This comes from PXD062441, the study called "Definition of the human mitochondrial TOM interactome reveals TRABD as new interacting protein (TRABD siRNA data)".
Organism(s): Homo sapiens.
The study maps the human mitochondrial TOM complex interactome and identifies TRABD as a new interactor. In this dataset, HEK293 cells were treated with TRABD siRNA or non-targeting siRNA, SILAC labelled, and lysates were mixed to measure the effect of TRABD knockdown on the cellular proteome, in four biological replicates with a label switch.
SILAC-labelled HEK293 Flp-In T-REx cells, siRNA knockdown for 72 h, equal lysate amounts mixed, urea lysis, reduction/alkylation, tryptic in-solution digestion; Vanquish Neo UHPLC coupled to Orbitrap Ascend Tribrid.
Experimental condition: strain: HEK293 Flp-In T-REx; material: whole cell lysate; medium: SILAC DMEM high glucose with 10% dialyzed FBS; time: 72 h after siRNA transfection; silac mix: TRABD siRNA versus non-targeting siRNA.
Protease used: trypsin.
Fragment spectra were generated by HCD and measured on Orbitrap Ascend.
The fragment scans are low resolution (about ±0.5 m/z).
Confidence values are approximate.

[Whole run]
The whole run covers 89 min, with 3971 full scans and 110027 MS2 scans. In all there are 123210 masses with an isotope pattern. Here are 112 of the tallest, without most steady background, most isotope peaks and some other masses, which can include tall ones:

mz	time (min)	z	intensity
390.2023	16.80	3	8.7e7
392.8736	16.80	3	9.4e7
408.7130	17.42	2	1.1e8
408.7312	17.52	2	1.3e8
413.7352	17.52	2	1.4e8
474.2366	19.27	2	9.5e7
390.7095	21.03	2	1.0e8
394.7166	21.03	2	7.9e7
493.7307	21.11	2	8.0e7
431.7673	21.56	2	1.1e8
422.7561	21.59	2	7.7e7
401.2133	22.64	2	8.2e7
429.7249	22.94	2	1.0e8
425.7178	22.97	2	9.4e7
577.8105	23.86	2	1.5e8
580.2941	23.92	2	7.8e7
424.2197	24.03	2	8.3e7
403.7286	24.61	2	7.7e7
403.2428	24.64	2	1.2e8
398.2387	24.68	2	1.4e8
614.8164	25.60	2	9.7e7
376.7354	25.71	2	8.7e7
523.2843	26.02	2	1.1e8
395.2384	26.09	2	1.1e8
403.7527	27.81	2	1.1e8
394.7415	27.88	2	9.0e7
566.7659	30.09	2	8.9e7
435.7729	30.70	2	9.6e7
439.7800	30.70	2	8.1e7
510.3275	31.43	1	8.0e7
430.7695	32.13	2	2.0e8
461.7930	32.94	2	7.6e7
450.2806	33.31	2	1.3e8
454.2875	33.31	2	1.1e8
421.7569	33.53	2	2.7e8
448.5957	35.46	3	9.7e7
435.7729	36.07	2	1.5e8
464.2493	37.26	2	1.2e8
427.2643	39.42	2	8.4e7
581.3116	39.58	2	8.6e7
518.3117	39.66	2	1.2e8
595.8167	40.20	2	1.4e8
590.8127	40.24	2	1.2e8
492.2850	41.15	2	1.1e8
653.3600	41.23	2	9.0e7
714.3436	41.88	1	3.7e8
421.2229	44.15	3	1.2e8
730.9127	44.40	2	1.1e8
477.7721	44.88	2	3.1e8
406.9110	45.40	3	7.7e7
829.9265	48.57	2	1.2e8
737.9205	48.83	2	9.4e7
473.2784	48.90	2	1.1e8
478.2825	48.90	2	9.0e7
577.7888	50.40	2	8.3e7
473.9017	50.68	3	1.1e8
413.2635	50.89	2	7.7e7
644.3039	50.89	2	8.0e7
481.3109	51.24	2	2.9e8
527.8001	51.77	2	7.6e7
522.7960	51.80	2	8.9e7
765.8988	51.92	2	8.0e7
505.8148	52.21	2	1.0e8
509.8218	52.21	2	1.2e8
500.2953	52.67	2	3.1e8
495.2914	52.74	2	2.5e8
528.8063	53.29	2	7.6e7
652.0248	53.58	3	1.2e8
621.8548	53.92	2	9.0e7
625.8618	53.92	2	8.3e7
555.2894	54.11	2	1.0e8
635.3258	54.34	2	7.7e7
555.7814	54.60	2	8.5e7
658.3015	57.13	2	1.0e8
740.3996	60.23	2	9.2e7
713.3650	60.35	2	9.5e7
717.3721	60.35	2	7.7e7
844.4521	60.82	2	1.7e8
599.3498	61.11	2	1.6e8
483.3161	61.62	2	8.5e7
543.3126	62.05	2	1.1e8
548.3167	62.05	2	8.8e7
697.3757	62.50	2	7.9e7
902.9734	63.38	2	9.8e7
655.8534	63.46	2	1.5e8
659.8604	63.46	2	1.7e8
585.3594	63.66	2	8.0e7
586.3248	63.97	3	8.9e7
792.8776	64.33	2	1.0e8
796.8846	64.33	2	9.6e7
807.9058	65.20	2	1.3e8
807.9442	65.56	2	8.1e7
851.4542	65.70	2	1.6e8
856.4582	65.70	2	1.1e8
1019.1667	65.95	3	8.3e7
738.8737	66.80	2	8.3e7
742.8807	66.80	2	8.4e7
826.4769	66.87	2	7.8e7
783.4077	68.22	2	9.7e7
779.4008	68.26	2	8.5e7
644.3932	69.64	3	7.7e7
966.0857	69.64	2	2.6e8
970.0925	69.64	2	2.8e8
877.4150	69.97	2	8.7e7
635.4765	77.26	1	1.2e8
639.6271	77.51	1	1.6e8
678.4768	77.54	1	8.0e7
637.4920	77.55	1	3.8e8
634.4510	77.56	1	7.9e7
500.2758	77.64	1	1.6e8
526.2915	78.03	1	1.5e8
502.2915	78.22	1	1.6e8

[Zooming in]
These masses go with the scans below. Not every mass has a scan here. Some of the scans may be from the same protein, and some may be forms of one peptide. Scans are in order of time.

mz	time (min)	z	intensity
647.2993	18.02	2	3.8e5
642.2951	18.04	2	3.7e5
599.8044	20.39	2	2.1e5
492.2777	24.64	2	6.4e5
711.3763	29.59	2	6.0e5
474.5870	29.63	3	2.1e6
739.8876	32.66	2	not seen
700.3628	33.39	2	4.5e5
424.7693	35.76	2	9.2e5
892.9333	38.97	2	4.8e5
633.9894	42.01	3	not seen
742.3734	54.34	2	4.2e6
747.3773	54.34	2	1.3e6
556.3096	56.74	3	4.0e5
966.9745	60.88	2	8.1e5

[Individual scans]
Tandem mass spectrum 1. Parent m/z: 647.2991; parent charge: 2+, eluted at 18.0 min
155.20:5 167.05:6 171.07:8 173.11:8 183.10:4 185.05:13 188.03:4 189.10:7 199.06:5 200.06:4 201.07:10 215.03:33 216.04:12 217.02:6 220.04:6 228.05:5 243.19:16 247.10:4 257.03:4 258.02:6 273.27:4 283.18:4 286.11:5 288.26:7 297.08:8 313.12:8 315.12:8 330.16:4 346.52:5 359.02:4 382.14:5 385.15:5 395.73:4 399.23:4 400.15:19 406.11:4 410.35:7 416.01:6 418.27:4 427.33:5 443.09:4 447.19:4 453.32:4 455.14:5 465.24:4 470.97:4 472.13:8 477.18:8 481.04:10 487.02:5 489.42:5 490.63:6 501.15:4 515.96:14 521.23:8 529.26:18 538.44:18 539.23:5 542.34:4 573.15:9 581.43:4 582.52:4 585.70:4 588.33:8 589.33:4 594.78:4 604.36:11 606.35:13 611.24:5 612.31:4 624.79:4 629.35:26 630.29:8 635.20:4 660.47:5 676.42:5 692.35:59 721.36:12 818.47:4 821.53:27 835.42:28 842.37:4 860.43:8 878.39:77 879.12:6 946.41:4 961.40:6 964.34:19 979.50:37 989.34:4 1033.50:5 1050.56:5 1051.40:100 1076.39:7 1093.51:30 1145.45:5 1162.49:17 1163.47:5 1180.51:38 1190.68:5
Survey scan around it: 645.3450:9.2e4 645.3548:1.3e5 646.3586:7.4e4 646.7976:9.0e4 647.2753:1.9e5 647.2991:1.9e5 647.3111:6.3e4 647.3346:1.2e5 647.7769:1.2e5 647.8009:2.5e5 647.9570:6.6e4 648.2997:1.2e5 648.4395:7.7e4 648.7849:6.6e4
Assigned peaks: 173.11 -> a(2); 183.10 -> b(2)-H2O; 185.05 -> y(1); 201.07 -> b(2); 297.08 -> b(3)-H2O; 313.12 -> y(2); 315.12 -> b(3); 399.23 -> b(4)-NH3; 400.15 -> y(3); 455.14 -> b(5)-H2O; 529.26 -> y(4); 538.44 -> y(9)-H2O++; 692.35 -> y(5); 821.53 -> y(6); 860.43 -> y(7)-H2O; 878.39 -> y(7); 961.40 -> y(8)-H2O; 964.34 -> b(9)-NH3; 979.50 -> y(8); 1093.51 -> y(9); 1162.49 -> y(10)-H2O; 1180.51 -> y(10)
ID: LSNTGEYESQR(+10.01) - firm, 99%

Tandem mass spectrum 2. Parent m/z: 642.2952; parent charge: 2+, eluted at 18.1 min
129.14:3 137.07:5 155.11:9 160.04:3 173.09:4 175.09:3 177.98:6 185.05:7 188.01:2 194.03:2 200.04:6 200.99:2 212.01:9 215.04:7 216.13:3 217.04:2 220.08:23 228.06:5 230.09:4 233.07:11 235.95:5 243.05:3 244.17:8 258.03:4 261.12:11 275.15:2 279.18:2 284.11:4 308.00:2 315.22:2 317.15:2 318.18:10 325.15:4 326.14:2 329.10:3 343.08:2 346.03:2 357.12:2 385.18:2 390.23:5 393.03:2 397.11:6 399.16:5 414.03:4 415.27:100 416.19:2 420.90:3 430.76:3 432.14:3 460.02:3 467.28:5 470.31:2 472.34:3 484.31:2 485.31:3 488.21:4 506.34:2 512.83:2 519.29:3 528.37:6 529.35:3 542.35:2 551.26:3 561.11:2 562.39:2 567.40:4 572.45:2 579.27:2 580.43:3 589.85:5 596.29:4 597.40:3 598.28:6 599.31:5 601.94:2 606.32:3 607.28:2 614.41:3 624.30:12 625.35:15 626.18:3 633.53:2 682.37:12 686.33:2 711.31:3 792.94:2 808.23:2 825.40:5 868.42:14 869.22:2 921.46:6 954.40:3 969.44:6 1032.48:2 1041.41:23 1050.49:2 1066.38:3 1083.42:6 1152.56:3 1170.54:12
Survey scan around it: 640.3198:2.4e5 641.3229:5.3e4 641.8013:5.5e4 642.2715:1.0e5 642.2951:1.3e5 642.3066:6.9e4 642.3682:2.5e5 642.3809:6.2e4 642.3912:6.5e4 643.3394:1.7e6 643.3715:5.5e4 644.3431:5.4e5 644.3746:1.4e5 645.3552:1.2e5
Relative to scan 1, this peptide measures about 10.01 Da lighter. Shared peaks include scan 1's b(3). Shifted by that mass: that scan's y(1) to 175.09, y(3) to 390.23, y(4) to 519.29, y(5) to 682.37, y(7) to 868.42.
Assigned peaks: 173.09 -> a(2); 175.09 -> y(1); 315.22 -> b(3); 390.23 -> y(3); 399.16 -> b(4)-NH3; 519.29 -> y(4); 682.37 -> y(5); 868.42 -> y(7); 969.44 -> y(8); 1083.42 -> y(9); 1152.56 -> y(10)-H2O; 1170.54 -> y(10)
ID: LSNTGEYESQR - good, 90%

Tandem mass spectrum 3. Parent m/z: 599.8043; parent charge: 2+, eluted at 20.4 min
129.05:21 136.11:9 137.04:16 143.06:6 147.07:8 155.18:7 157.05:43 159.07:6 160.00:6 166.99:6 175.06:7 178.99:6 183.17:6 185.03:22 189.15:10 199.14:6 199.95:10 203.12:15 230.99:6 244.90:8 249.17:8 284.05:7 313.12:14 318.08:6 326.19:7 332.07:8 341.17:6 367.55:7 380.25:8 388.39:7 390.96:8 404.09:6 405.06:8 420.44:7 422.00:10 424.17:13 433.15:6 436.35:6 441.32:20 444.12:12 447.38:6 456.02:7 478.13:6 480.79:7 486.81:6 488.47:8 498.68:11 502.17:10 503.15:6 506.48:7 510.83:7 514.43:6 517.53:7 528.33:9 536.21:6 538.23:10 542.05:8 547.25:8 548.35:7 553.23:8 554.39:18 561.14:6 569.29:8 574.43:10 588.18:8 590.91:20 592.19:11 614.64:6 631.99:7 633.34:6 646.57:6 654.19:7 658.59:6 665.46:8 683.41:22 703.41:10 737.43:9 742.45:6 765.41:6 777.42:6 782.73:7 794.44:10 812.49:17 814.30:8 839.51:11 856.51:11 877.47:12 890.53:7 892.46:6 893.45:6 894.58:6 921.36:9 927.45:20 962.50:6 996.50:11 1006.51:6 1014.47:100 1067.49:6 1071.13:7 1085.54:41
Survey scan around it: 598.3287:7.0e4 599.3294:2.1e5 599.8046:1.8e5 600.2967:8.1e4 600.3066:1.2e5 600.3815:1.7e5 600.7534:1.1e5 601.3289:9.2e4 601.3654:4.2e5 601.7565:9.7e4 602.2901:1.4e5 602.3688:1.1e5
Assigned peaks: 137.04 -> y(1)-H2O; 155.18 -> y(1); 157.05 -> a(2); 185.03 -> b(2); 313.12 -> y(3); 424.17 -> y(4)-NH3; 441.32 -> y(4); 554.39 -> y(5); 590.91 -> precursor-H2O++; 683.41 -> y(6); 794.44 -> y(7)-H2O; 812.49 -> y(7); 927.45 -> y(8); 996.50 -> y(9)-H2O; 1014.47 -> y(9); 1067.49 -> y(10)-H2O; 1085.54 -> y(10)
ID: IASDEEIQGTK(+8.01) - firm, 99%

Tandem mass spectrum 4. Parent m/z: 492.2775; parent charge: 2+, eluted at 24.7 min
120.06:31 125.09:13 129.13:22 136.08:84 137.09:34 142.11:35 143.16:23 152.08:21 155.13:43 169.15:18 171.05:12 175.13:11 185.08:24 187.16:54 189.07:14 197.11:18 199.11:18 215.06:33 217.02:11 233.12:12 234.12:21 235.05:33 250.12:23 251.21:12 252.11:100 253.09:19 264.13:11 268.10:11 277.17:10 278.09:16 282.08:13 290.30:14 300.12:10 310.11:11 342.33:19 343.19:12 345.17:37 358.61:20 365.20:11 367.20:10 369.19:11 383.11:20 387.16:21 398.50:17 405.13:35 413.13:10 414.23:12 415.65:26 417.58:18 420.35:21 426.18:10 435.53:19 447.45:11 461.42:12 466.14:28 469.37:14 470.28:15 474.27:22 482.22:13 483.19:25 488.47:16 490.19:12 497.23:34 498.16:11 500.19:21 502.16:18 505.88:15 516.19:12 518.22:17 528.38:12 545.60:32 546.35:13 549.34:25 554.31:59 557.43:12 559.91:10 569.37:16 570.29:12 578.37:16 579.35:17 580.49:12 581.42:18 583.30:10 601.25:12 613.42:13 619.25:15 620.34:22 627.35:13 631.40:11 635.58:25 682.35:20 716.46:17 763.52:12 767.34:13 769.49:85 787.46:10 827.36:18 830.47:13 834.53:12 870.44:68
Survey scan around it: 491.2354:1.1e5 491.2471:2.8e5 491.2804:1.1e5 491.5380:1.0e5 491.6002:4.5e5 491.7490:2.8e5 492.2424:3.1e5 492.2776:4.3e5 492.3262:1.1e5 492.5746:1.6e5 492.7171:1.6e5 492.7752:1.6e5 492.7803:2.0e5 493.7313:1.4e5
Assigned peaks: 155.13 -> y(1); 187.16 -> a(2); 197.11 -> b(2)-H2O; 215.06 -> b(2); 252.11 -> y(2); 365.20 -> y(3); 483.19 -> precursor-H2O++; 500.19 -> b(5)-H2O; 518.22 -> b(5); 601.25 -> b(6)-H2O; 619.25 -> b(6); 682.35 -> y(6); 769.49 -> y(7); 870.44 -> y(8)
ID: LTSTDTIPK(+8.01) - firm, 99%

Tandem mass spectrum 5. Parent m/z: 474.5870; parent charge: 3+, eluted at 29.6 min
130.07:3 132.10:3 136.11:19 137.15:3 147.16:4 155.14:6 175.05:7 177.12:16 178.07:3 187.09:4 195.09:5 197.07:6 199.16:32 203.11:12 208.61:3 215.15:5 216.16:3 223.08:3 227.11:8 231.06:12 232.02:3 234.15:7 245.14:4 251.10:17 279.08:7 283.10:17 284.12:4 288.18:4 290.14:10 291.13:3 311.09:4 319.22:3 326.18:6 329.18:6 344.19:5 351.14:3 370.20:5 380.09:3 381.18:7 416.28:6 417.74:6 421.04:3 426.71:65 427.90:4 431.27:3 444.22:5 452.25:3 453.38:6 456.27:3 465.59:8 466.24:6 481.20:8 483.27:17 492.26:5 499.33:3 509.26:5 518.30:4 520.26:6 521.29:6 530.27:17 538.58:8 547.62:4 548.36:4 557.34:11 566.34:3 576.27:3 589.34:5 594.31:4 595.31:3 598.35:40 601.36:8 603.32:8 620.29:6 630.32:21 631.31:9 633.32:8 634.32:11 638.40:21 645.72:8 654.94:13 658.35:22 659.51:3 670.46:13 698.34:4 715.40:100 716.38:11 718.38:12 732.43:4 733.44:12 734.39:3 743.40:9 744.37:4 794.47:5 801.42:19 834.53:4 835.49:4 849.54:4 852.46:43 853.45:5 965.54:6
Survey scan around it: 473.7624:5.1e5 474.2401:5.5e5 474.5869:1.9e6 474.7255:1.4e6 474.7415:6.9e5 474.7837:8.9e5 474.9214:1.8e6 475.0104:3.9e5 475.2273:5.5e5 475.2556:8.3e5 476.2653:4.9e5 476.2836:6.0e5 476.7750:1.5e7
Assigned peaks: 175.05 -> y(1); 199.16 -> a(2); 227.11 -> b(2); 319.22 -> y(3); 416.28 -> y(4); 426.71 -> y(10)++; 483.27 -> y(11)++; 530.27 -> y(6); 598.35 -> y(13)++; 601.36 -> y(7); 654.94 -> y(14)++; 658.35 -> y(8); 659.51 -> y(8) iso1; 715.40 -> y(9); 716.38 -> y(9) iso1; 852.46 -> y(10); 853.45 -> y(10) iso1; 965.54 -> y(11)
ID: LLTEIHGGAGGPSGR - firm, 99%

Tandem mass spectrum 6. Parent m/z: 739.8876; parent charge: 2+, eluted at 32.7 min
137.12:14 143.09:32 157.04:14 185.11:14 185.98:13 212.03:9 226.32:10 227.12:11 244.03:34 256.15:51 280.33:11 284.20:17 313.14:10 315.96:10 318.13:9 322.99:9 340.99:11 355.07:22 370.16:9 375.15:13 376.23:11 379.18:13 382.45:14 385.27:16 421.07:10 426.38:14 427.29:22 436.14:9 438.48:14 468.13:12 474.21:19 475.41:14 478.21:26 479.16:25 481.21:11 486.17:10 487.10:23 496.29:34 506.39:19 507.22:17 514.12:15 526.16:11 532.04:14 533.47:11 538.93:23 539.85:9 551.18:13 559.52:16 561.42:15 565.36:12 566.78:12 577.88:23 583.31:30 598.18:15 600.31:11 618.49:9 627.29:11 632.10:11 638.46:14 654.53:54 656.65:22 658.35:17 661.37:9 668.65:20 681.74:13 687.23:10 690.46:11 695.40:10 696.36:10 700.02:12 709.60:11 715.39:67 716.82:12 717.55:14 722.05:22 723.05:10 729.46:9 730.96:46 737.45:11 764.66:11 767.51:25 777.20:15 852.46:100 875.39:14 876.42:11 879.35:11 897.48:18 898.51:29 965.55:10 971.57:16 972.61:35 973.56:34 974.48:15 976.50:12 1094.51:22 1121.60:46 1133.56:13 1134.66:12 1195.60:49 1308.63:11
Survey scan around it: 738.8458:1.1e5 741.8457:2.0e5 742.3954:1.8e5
Relative to scan 5, this peptide measures about 57.02 Da heavier. Recurring here: scan 5's y(8), y(9), y(10) and y(11). Moved by the same mass: that scan's b(2) to 284.20.
Assigned peaks: 143.09 -> a(1); 157.04 -> y(1)-H2O; 256.15 -> a(2); 284.20 -> b(2); 385.27 -> b(3); 496.29 -> b(4)-H2O; 514.12 -> b(4); 627.29 -> b(5); 658.35 -> y(8); 715.39 -> y(9); 730.96 -> precursor-H2O++; 852.46 -> y(10); 965.55 -> y(11); 1094.51 -> y(12); 1195.60 -> y(13); 1308.63 -> y(14)
ID: (+57.02)-LLTEIHGGAGGPSGR - fair, 75% or none of these - speculative, 25%

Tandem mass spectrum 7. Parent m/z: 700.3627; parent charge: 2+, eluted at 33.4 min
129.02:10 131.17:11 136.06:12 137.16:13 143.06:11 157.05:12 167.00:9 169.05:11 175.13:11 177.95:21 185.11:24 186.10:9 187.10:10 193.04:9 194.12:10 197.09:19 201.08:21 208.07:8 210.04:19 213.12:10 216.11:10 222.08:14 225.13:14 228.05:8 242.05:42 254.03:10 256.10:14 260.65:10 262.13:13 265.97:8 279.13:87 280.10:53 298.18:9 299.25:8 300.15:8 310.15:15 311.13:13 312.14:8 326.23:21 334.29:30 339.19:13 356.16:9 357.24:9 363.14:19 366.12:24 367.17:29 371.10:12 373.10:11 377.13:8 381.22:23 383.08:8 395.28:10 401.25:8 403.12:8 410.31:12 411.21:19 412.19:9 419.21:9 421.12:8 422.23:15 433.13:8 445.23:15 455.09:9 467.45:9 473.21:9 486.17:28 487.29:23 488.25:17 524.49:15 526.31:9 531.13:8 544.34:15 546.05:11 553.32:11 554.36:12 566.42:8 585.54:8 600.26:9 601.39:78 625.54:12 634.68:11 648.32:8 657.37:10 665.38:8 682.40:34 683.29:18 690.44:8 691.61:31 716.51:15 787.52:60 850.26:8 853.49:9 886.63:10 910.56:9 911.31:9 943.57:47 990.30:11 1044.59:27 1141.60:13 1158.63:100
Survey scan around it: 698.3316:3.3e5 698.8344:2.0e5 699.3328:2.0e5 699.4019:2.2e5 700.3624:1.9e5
Assigned peaks: 136.06 -> imm. Y; 185.11 -> y(1); 225.13 -> b(2)-NH3; 242.05 -> b(2); 339.19 -> b(3)-NH3; 356.16 -> b(3); 381.22 -> y(3); 526.31 -> y(4)-H2O; 544.34 -> y(4); 601.39 -> y(5); 691.61 -> precursor-H2O++; 716.51 -> y(6); 787.52 -> y(7); 886.63 -> y(8); 943.57 -> y(9); 1044.59 -> y(10); 1141.60 -> y(11)-NH3; 1158.63 -> y(11)
ID: LQNTGVADGYPVR(+10.01) - firm, 99%

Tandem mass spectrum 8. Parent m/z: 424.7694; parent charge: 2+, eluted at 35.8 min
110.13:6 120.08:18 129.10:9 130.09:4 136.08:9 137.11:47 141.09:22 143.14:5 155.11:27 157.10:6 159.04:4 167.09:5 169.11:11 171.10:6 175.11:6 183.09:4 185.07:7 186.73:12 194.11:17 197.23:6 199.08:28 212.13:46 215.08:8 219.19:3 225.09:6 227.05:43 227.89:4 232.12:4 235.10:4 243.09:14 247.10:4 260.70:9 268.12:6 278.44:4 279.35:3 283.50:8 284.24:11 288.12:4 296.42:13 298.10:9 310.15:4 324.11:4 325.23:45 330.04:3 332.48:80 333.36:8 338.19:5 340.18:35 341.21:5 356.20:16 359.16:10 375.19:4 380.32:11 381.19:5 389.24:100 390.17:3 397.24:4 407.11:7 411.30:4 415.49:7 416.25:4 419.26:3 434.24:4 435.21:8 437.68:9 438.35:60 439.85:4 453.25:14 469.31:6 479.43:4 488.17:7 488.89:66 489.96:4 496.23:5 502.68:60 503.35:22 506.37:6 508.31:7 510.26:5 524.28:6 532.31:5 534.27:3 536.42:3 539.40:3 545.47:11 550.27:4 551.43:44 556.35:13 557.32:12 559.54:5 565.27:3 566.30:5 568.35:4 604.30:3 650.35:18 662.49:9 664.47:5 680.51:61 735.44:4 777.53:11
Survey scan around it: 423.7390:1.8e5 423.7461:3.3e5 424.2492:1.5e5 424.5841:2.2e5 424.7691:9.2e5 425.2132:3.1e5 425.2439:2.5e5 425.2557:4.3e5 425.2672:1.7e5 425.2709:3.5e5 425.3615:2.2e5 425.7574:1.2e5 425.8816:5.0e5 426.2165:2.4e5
Assigned peaks: 137.11 -> y(1)-H2O; 141.09 -> a(2); 155.11 -> y(1); 169.11 -> b(2); 194.11 -> y(2)-H2O; 212.13 -> y(2); 298.10 -> b(3); 325.23 -> y(3); 389.24 -> y(7)++; 411.30 -> b(4); 438.35 -> y(4); 506.37 -> b(5)-H2O; 524.28 -> b(5); 551.43 -> y(5); 662.49 -> y(6)-H2O; 680.51 -> y(6); 777.53 -> y(7)
ID: APEIIIGK(+8.01) - firm, 99%

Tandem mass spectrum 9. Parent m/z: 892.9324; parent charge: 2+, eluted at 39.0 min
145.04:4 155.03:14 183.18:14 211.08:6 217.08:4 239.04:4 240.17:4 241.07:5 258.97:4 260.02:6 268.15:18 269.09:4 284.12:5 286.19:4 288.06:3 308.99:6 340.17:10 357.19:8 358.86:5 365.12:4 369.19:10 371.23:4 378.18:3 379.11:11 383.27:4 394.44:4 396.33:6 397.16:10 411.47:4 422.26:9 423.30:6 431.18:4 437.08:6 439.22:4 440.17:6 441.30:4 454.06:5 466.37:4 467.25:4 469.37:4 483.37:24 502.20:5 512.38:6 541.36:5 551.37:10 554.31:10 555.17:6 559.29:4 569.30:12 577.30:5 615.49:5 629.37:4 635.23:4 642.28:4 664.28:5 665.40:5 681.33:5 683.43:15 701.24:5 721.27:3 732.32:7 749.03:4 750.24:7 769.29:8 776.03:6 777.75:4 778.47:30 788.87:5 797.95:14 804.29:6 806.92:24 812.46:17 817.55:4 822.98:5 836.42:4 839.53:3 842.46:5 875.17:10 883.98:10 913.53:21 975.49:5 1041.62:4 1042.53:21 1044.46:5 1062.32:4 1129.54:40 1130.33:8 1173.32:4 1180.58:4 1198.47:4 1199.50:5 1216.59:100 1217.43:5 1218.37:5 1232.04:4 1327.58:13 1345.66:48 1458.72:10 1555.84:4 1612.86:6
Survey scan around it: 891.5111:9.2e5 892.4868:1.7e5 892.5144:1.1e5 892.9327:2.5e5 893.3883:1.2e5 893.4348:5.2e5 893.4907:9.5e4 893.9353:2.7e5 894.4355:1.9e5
Assigned peaks: 145.04 -> a(2); 155.03 -> b(2)-H2O or y(1); 268.15 -> y(2); 378.18 -> y(3)-H2O; 396.33 -> y(3); 422.26 -> b(5)-H2O; 440.17 -> b(5); 466.37 -> y(4)-NH3; 483.37 -> y(4); 541.36 -> a(6); 551.37 -> b(6)-H2O; 554.31 -> y(5); 569.30 -> b(6); 683.43 -> y(6); 778.47 -> y(14)++; 797.95 -> y(15)-H2O++; 806.92 -> y(15)++; 812.46 -> y(7); 842.46 -> y(16)++; 883.98 -> precursor-H2O++; 913.53 -> y(8); 1042.53 -> y(9); 1129.54 -> y(10); 1199.50 -> y(11)-NH3; 1216.59 -> y(11); 1217.43 -> y(11) iso1; 1327.58 -> y(12)-H2O; 1345.66 -> y(12); 1458.72 -> y(13); 1555.84 -> y(14)
ID: TAGPLESSETEEASQLK(+8.01) - firm, 99%

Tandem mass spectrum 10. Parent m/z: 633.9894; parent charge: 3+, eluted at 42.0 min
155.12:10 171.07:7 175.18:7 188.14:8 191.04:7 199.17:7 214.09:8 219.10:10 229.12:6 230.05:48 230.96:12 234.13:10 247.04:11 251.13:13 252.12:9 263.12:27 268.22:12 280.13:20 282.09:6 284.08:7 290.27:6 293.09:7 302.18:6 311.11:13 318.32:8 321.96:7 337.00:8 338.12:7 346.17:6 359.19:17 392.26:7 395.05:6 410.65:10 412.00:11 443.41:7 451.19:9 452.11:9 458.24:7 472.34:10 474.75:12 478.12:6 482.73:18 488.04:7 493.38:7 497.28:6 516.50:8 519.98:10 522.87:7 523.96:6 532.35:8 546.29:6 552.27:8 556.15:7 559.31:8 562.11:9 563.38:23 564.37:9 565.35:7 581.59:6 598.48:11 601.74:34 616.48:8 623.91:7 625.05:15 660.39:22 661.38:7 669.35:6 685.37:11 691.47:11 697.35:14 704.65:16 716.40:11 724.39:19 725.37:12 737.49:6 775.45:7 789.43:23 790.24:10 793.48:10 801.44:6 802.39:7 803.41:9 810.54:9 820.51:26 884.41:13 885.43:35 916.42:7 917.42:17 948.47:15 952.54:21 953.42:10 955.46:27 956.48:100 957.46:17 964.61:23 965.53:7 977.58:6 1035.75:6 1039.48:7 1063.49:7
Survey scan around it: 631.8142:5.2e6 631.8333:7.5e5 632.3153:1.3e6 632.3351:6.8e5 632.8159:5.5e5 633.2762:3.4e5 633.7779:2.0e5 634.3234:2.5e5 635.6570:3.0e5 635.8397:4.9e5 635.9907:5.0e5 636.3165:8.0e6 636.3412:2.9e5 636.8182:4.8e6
Assigned peaks: 155.12 -> y(1); 280.13 -> b(2); 302.18 -> y(2); 346.17 -> b(6)++; 359.19 -> y(3); 472.34 -> y(4); 474.75 -> b(8)++; 546.29 -> b(5)-NH3; 563.38 -> b(5); 564.37 -> b(5) iso1; 660.39 -> y(6); 661.38 -> y(6) iso1; 669.35 -> y(11)++; 691.47 -> b(6); 789.43 -> y(7); 790.24 -> y(7) iso1; 803.41 -> b(7)-NH3; 820.51 -> b(7); 885.43 -> y(15)-H2O++ or y(15)-NH3++; 948.47 -> b(8); 952.54 -> y(8); 953.42 -> y(8) iso1; 1063.49 -> y(9)-NH3
ID: IR(+10.01)PGEQEQYESTIGFK(+8.01) - firm, 99%

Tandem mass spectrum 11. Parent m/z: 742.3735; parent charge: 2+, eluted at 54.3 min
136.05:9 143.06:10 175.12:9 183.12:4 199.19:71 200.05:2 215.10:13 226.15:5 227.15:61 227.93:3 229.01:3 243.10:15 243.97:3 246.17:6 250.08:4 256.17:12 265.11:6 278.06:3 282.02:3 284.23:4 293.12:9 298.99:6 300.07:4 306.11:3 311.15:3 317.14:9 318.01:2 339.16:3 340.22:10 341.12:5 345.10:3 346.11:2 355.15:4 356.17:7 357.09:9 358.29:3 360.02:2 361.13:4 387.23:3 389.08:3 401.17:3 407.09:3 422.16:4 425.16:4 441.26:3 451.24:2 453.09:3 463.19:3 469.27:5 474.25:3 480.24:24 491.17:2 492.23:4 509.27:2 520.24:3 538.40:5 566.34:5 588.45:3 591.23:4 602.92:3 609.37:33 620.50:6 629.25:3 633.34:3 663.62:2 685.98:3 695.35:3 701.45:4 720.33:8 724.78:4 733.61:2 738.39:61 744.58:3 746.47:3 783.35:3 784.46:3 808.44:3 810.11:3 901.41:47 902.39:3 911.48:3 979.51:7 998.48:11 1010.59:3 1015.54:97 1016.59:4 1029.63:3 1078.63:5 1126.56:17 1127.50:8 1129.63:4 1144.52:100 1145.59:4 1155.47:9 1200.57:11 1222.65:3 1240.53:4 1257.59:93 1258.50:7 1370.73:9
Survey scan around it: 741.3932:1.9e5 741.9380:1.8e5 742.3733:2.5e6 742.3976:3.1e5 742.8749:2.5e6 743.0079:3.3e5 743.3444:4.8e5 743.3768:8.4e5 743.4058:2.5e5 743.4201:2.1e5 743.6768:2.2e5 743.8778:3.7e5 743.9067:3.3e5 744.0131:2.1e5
Assigned peaks: 136.05 -> imm. Y; 175.12 -> y(1); 199.19 -> a(2); 227.15 -> b(2); 246.17 -> y(2); 317.14 -> y(3); 340.22 -> b(3); 441.26 -> a(4); 463.19 -> y(4)-NH3; 469.27 -> b(4); 480.24 -> y(4); 566.34 -> b(5)-NH3; 609.37 -> y(5); 720.33 -> y(6)-H2O; 738.39 -> y(6); 746.47 -> b(6); 901.41 -> y(7); 902.39 -> y(7) iso1; 998.48 -> y(8)-NH3; 1015.54 -> y(8); 1016.59 -> y(8) iso1; 1126.56 -> y(9)-H2O; 1144.52 -> y(9); 1145.59 -> y(9) iso1; 1240.53 -> y(10)-NH3; 1257.59 -> y(10); 1258.50 -> y(10) iso1; 1370.73 -> y(11)
ID: LLLENYEEYAAR - firm, 99%

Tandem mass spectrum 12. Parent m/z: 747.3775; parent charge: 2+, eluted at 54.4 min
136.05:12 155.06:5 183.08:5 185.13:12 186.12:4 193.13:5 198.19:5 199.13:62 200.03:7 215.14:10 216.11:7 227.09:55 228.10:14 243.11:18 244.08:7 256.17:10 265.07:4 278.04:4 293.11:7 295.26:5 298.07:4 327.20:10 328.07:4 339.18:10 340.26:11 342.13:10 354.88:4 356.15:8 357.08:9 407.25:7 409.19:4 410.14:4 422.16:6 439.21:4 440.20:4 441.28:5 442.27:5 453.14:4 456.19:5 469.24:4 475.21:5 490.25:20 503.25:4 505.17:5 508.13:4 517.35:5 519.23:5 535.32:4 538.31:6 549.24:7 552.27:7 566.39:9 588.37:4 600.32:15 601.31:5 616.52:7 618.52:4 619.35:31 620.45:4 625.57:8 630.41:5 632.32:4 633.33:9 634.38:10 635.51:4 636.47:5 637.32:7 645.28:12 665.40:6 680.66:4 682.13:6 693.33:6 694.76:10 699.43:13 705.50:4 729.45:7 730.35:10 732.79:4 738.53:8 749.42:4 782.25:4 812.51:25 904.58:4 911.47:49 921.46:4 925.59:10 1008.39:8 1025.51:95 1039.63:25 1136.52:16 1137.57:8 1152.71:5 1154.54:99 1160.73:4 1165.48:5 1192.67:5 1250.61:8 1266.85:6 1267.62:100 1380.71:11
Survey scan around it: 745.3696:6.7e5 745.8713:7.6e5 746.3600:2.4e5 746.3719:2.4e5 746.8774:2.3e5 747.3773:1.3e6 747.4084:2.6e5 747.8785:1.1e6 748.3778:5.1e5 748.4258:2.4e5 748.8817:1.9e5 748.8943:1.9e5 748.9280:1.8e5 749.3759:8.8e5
Compared with scan 11, the neutral mass is about 10.01 Da heavier. Recurring here: scan 11's b(2) and b(3). Shifted by that mass: that scan's y(1) to 185.13, y(2) to 256.17, y(3) to 327.20, y(4) to 490.25, y(5) to 619.35.
Assigned peaks: 136.05 -> imm. Y; 185.13 -> y(1); 199.13 -> a(2); 227.09 -> b(2); 256.17 -> y(2); 327.20 -> y(3); 340.26 -> b(3); 441.28 -> a(4); 490.25 -> y(4); 566.39 -> b(5)-NH3; 619.35 -> y(5); 620.45 -> y(5) iso1; 634.38 -> y(10)++; 729.45 -> b(6)-NH3; 730.35 -> y(6)-H2O; 738.53 -> precursor-H2O++; 911.47 -> y(7); 1008.39 -> y(8)-NH3; 1025.51 -> y(8); 1136.52 -> y(9)-H2O; 1137.57 -> y(9)-H2O iso1; 1154.54 -> y(9); 1250.61 -> y(10)-NH3; 1267.62 -> y(10); 1380.71 -> y(11)
ID: LLLENYEEYAAR(+10.01) - firm, 99%

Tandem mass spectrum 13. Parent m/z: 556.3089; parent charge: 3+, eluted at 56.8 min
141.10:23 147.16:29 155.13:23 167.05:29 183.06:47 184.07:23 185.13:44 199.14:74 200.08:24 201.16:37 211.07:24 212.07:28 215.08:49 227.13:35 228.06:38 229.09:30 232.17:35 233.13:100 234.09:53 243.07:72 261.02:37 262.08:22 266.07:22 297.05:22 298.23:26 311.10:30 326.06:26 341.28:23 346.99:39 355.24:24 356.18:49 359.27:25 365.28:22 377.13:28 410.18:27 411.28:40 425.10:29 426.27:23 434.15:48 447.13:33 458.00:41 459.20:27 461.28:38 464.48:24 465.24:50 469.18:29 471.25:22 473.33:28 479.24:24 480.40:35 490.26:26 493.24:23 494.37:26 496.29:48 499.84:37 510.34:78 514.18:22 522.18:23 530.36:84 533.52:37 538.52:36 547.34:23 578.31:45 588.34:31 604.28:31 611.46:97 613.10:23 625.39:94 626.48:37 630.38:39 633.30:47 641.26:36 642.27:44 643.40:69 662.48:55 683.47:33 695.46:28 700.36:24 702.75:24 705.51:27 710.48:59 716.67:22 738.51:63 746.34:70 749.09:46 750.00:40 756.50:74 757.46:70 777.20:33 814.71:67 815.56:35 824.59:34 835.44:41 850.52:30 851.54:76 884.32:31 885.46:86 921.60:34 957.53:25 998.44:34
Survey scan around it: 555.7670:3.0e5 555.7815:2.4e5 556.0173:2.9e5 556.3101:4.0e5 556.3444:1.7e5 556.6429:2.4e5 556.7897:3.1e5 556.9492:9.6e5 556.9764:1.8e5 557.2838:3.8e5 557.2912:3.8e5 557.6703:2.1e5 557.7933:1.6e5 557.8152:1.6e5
Assigned peaks: 167.05 -> y(1)-H2O; 183.06 -> a(2); 185.13 -> y(1); 211.07 -> b(2); 298.23 -> y(2); 326.06 -> b(3); 411.28 -> y(3); 461.28 -> y(8)++; 479.24 -> b(9)++; 493.24 -> y(4)-NH3; 510.34 -> y(4); 578.31 -> b(5); 611.46 -> y(5); 710.48 -> y(6); 746.34 -> b(7); 824.59 -> y(7); 921.60 -> y(8); 957.53 -> b(9)
ID: IPDHDPAPNVTVLLR(+10.01) - firm, 99%

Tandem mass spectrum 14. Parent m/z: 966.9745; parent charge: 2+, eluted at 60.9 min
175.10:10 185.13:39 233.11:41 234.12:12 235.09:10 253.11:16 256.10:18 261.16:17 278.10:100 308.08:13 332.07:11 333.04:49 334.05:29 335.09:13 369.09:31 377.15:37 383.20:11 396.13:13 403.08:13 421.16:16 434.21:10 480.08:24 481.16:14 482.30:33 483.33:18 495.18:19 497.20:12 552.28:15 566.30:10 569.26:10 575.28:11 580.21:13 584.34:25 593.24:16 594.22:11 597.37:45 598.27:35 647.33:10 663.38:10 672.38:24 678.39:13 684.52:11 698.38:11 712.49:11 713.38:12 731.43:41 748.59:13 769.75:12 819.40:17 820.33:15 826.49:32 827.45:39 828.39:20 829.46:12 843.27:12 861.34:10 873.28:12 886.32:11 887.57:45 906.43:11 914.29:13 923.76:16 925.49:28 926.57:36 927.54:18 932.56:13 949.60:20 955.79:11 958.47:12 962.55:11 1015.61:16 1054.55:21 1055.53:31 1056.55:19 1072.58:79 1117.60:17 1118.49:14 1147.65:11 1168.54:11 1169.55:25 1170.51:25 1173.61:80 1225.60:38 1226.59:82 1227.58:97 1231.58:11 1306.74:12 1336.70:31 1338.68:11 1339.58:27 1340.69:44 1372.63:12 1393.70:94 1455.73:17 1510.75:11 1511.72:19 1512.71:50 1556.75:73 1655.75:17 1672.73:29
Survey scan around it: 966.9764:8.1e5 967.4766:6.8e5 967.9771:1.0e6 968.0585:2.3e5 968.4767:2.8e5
Assigned peaks: 185.13 -> y(1); 261.16 -> b(2)-NH3; 278.10 -> b(2); 377.15 -> b(3); 383.20 -> y(3); 497.20 -> y(4); 566.30 -> y(5)-H2O; 569.26 -> a(5); 580.21 -> b(5)-NH3; 584.34 -> y(5); 597.37 -> b(5); 713.38 -> y(6)-H2O; 731.43 -> y(6); 843.27 -> b(7)-H2O; 861.34 -> b(7); 887.57 -> y(8); 1015.61 -> y(9); 1054.55 -> y(10)-H2O; 1055.53 -> y(10)-NH3; 1056.55 -> y(10)-NH3 iso1; 1072.58 -> y(10); 1173.61 -> y(11); 1336.70 -> y(12); 1393.70 -> y(13); 1556.75 -> y(14); 1655.75 -> y(15)
ID: YNVYGYTGQGVFSNVVR(+10.01) - firm, 99%

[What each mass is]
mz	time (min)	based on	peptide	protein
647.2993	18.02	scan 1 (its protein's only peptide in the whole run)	LSNTGEYESQR(+10.01)	PNKD (rests on one peptide)
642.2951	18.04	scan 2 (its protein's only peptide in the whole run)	LSNTGEYESQR	PNKD (rests on one peptide)
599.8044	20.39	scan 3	IASDEEIQGTK(+8.01)	PALLD
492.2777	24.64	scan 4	LTSTDTIPK(+8.01)	EPB41
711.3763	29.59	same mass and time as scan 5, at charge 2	LLTEIHGGAGGPSGR	UBE2S
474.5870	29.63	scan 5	LLTEIHGGAGGPSGR	UBE2S
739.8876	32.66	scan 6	(+57.02)-LLTEIHGGAGGPSGR (uncertain)	UBE2S, if the peptide is right
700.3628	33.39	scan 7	LQNTGVADGYPVR(+10.01)	PALLD
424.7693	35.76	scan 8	APEIIIGK(+8.01)	PRP4K
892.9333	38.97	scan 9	TAGPLESSETEEASQLK(+8.01)	RRBP1
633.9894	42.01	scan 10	IR(+10.01)PGEQEQYESTIGFK(+8.01)	EPB41
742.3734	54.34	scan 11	LLLENYEEYAAR	UBE2S
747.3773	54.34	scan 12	LLLENYEEYAAR(+10.01)	UBE2S
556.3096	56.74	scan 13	IPDHDPAPNVTVLLR(+10.01)	RRBP1
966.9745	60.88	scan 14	YNVYGYTGQGVFSNVVR(+10.01)	PRP4K

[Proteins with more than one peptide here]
- Scans 3 and 7: 2 peptides of Palladin (PALLD, Q8WX93). These scans cover residues 891-901 and 1240-1252 of its 1383 residues.
- Scans 4 and 10: 2 peptides of Protein 4.1 (EPB41, P11171). These scans cover residues 451-466 and 489-497 of its 864 residues.
- Scans 5, 11 and 12: 2 peptides of Ubiquitin-conjugating enzyme E2 S (UBE2S, Q16763). These scans cover residues 136-147 and 150-164 of its 222 residues. Scan 6 may belong here too.
- Scans 8 and 14: 2 peptides of Serine/threonine-protein kinase PRP4 homolog (PRP4K, Q13523). These scans cover residues 687-703 and 857-864 of its 1007 residues.
- Scans 9 and 13: 2 peptides of Ribosome-binding protein 1 (RRBP1, Q9P2E9). These scans cover residues 83-97 and 1334-1350 of its 1410 residues.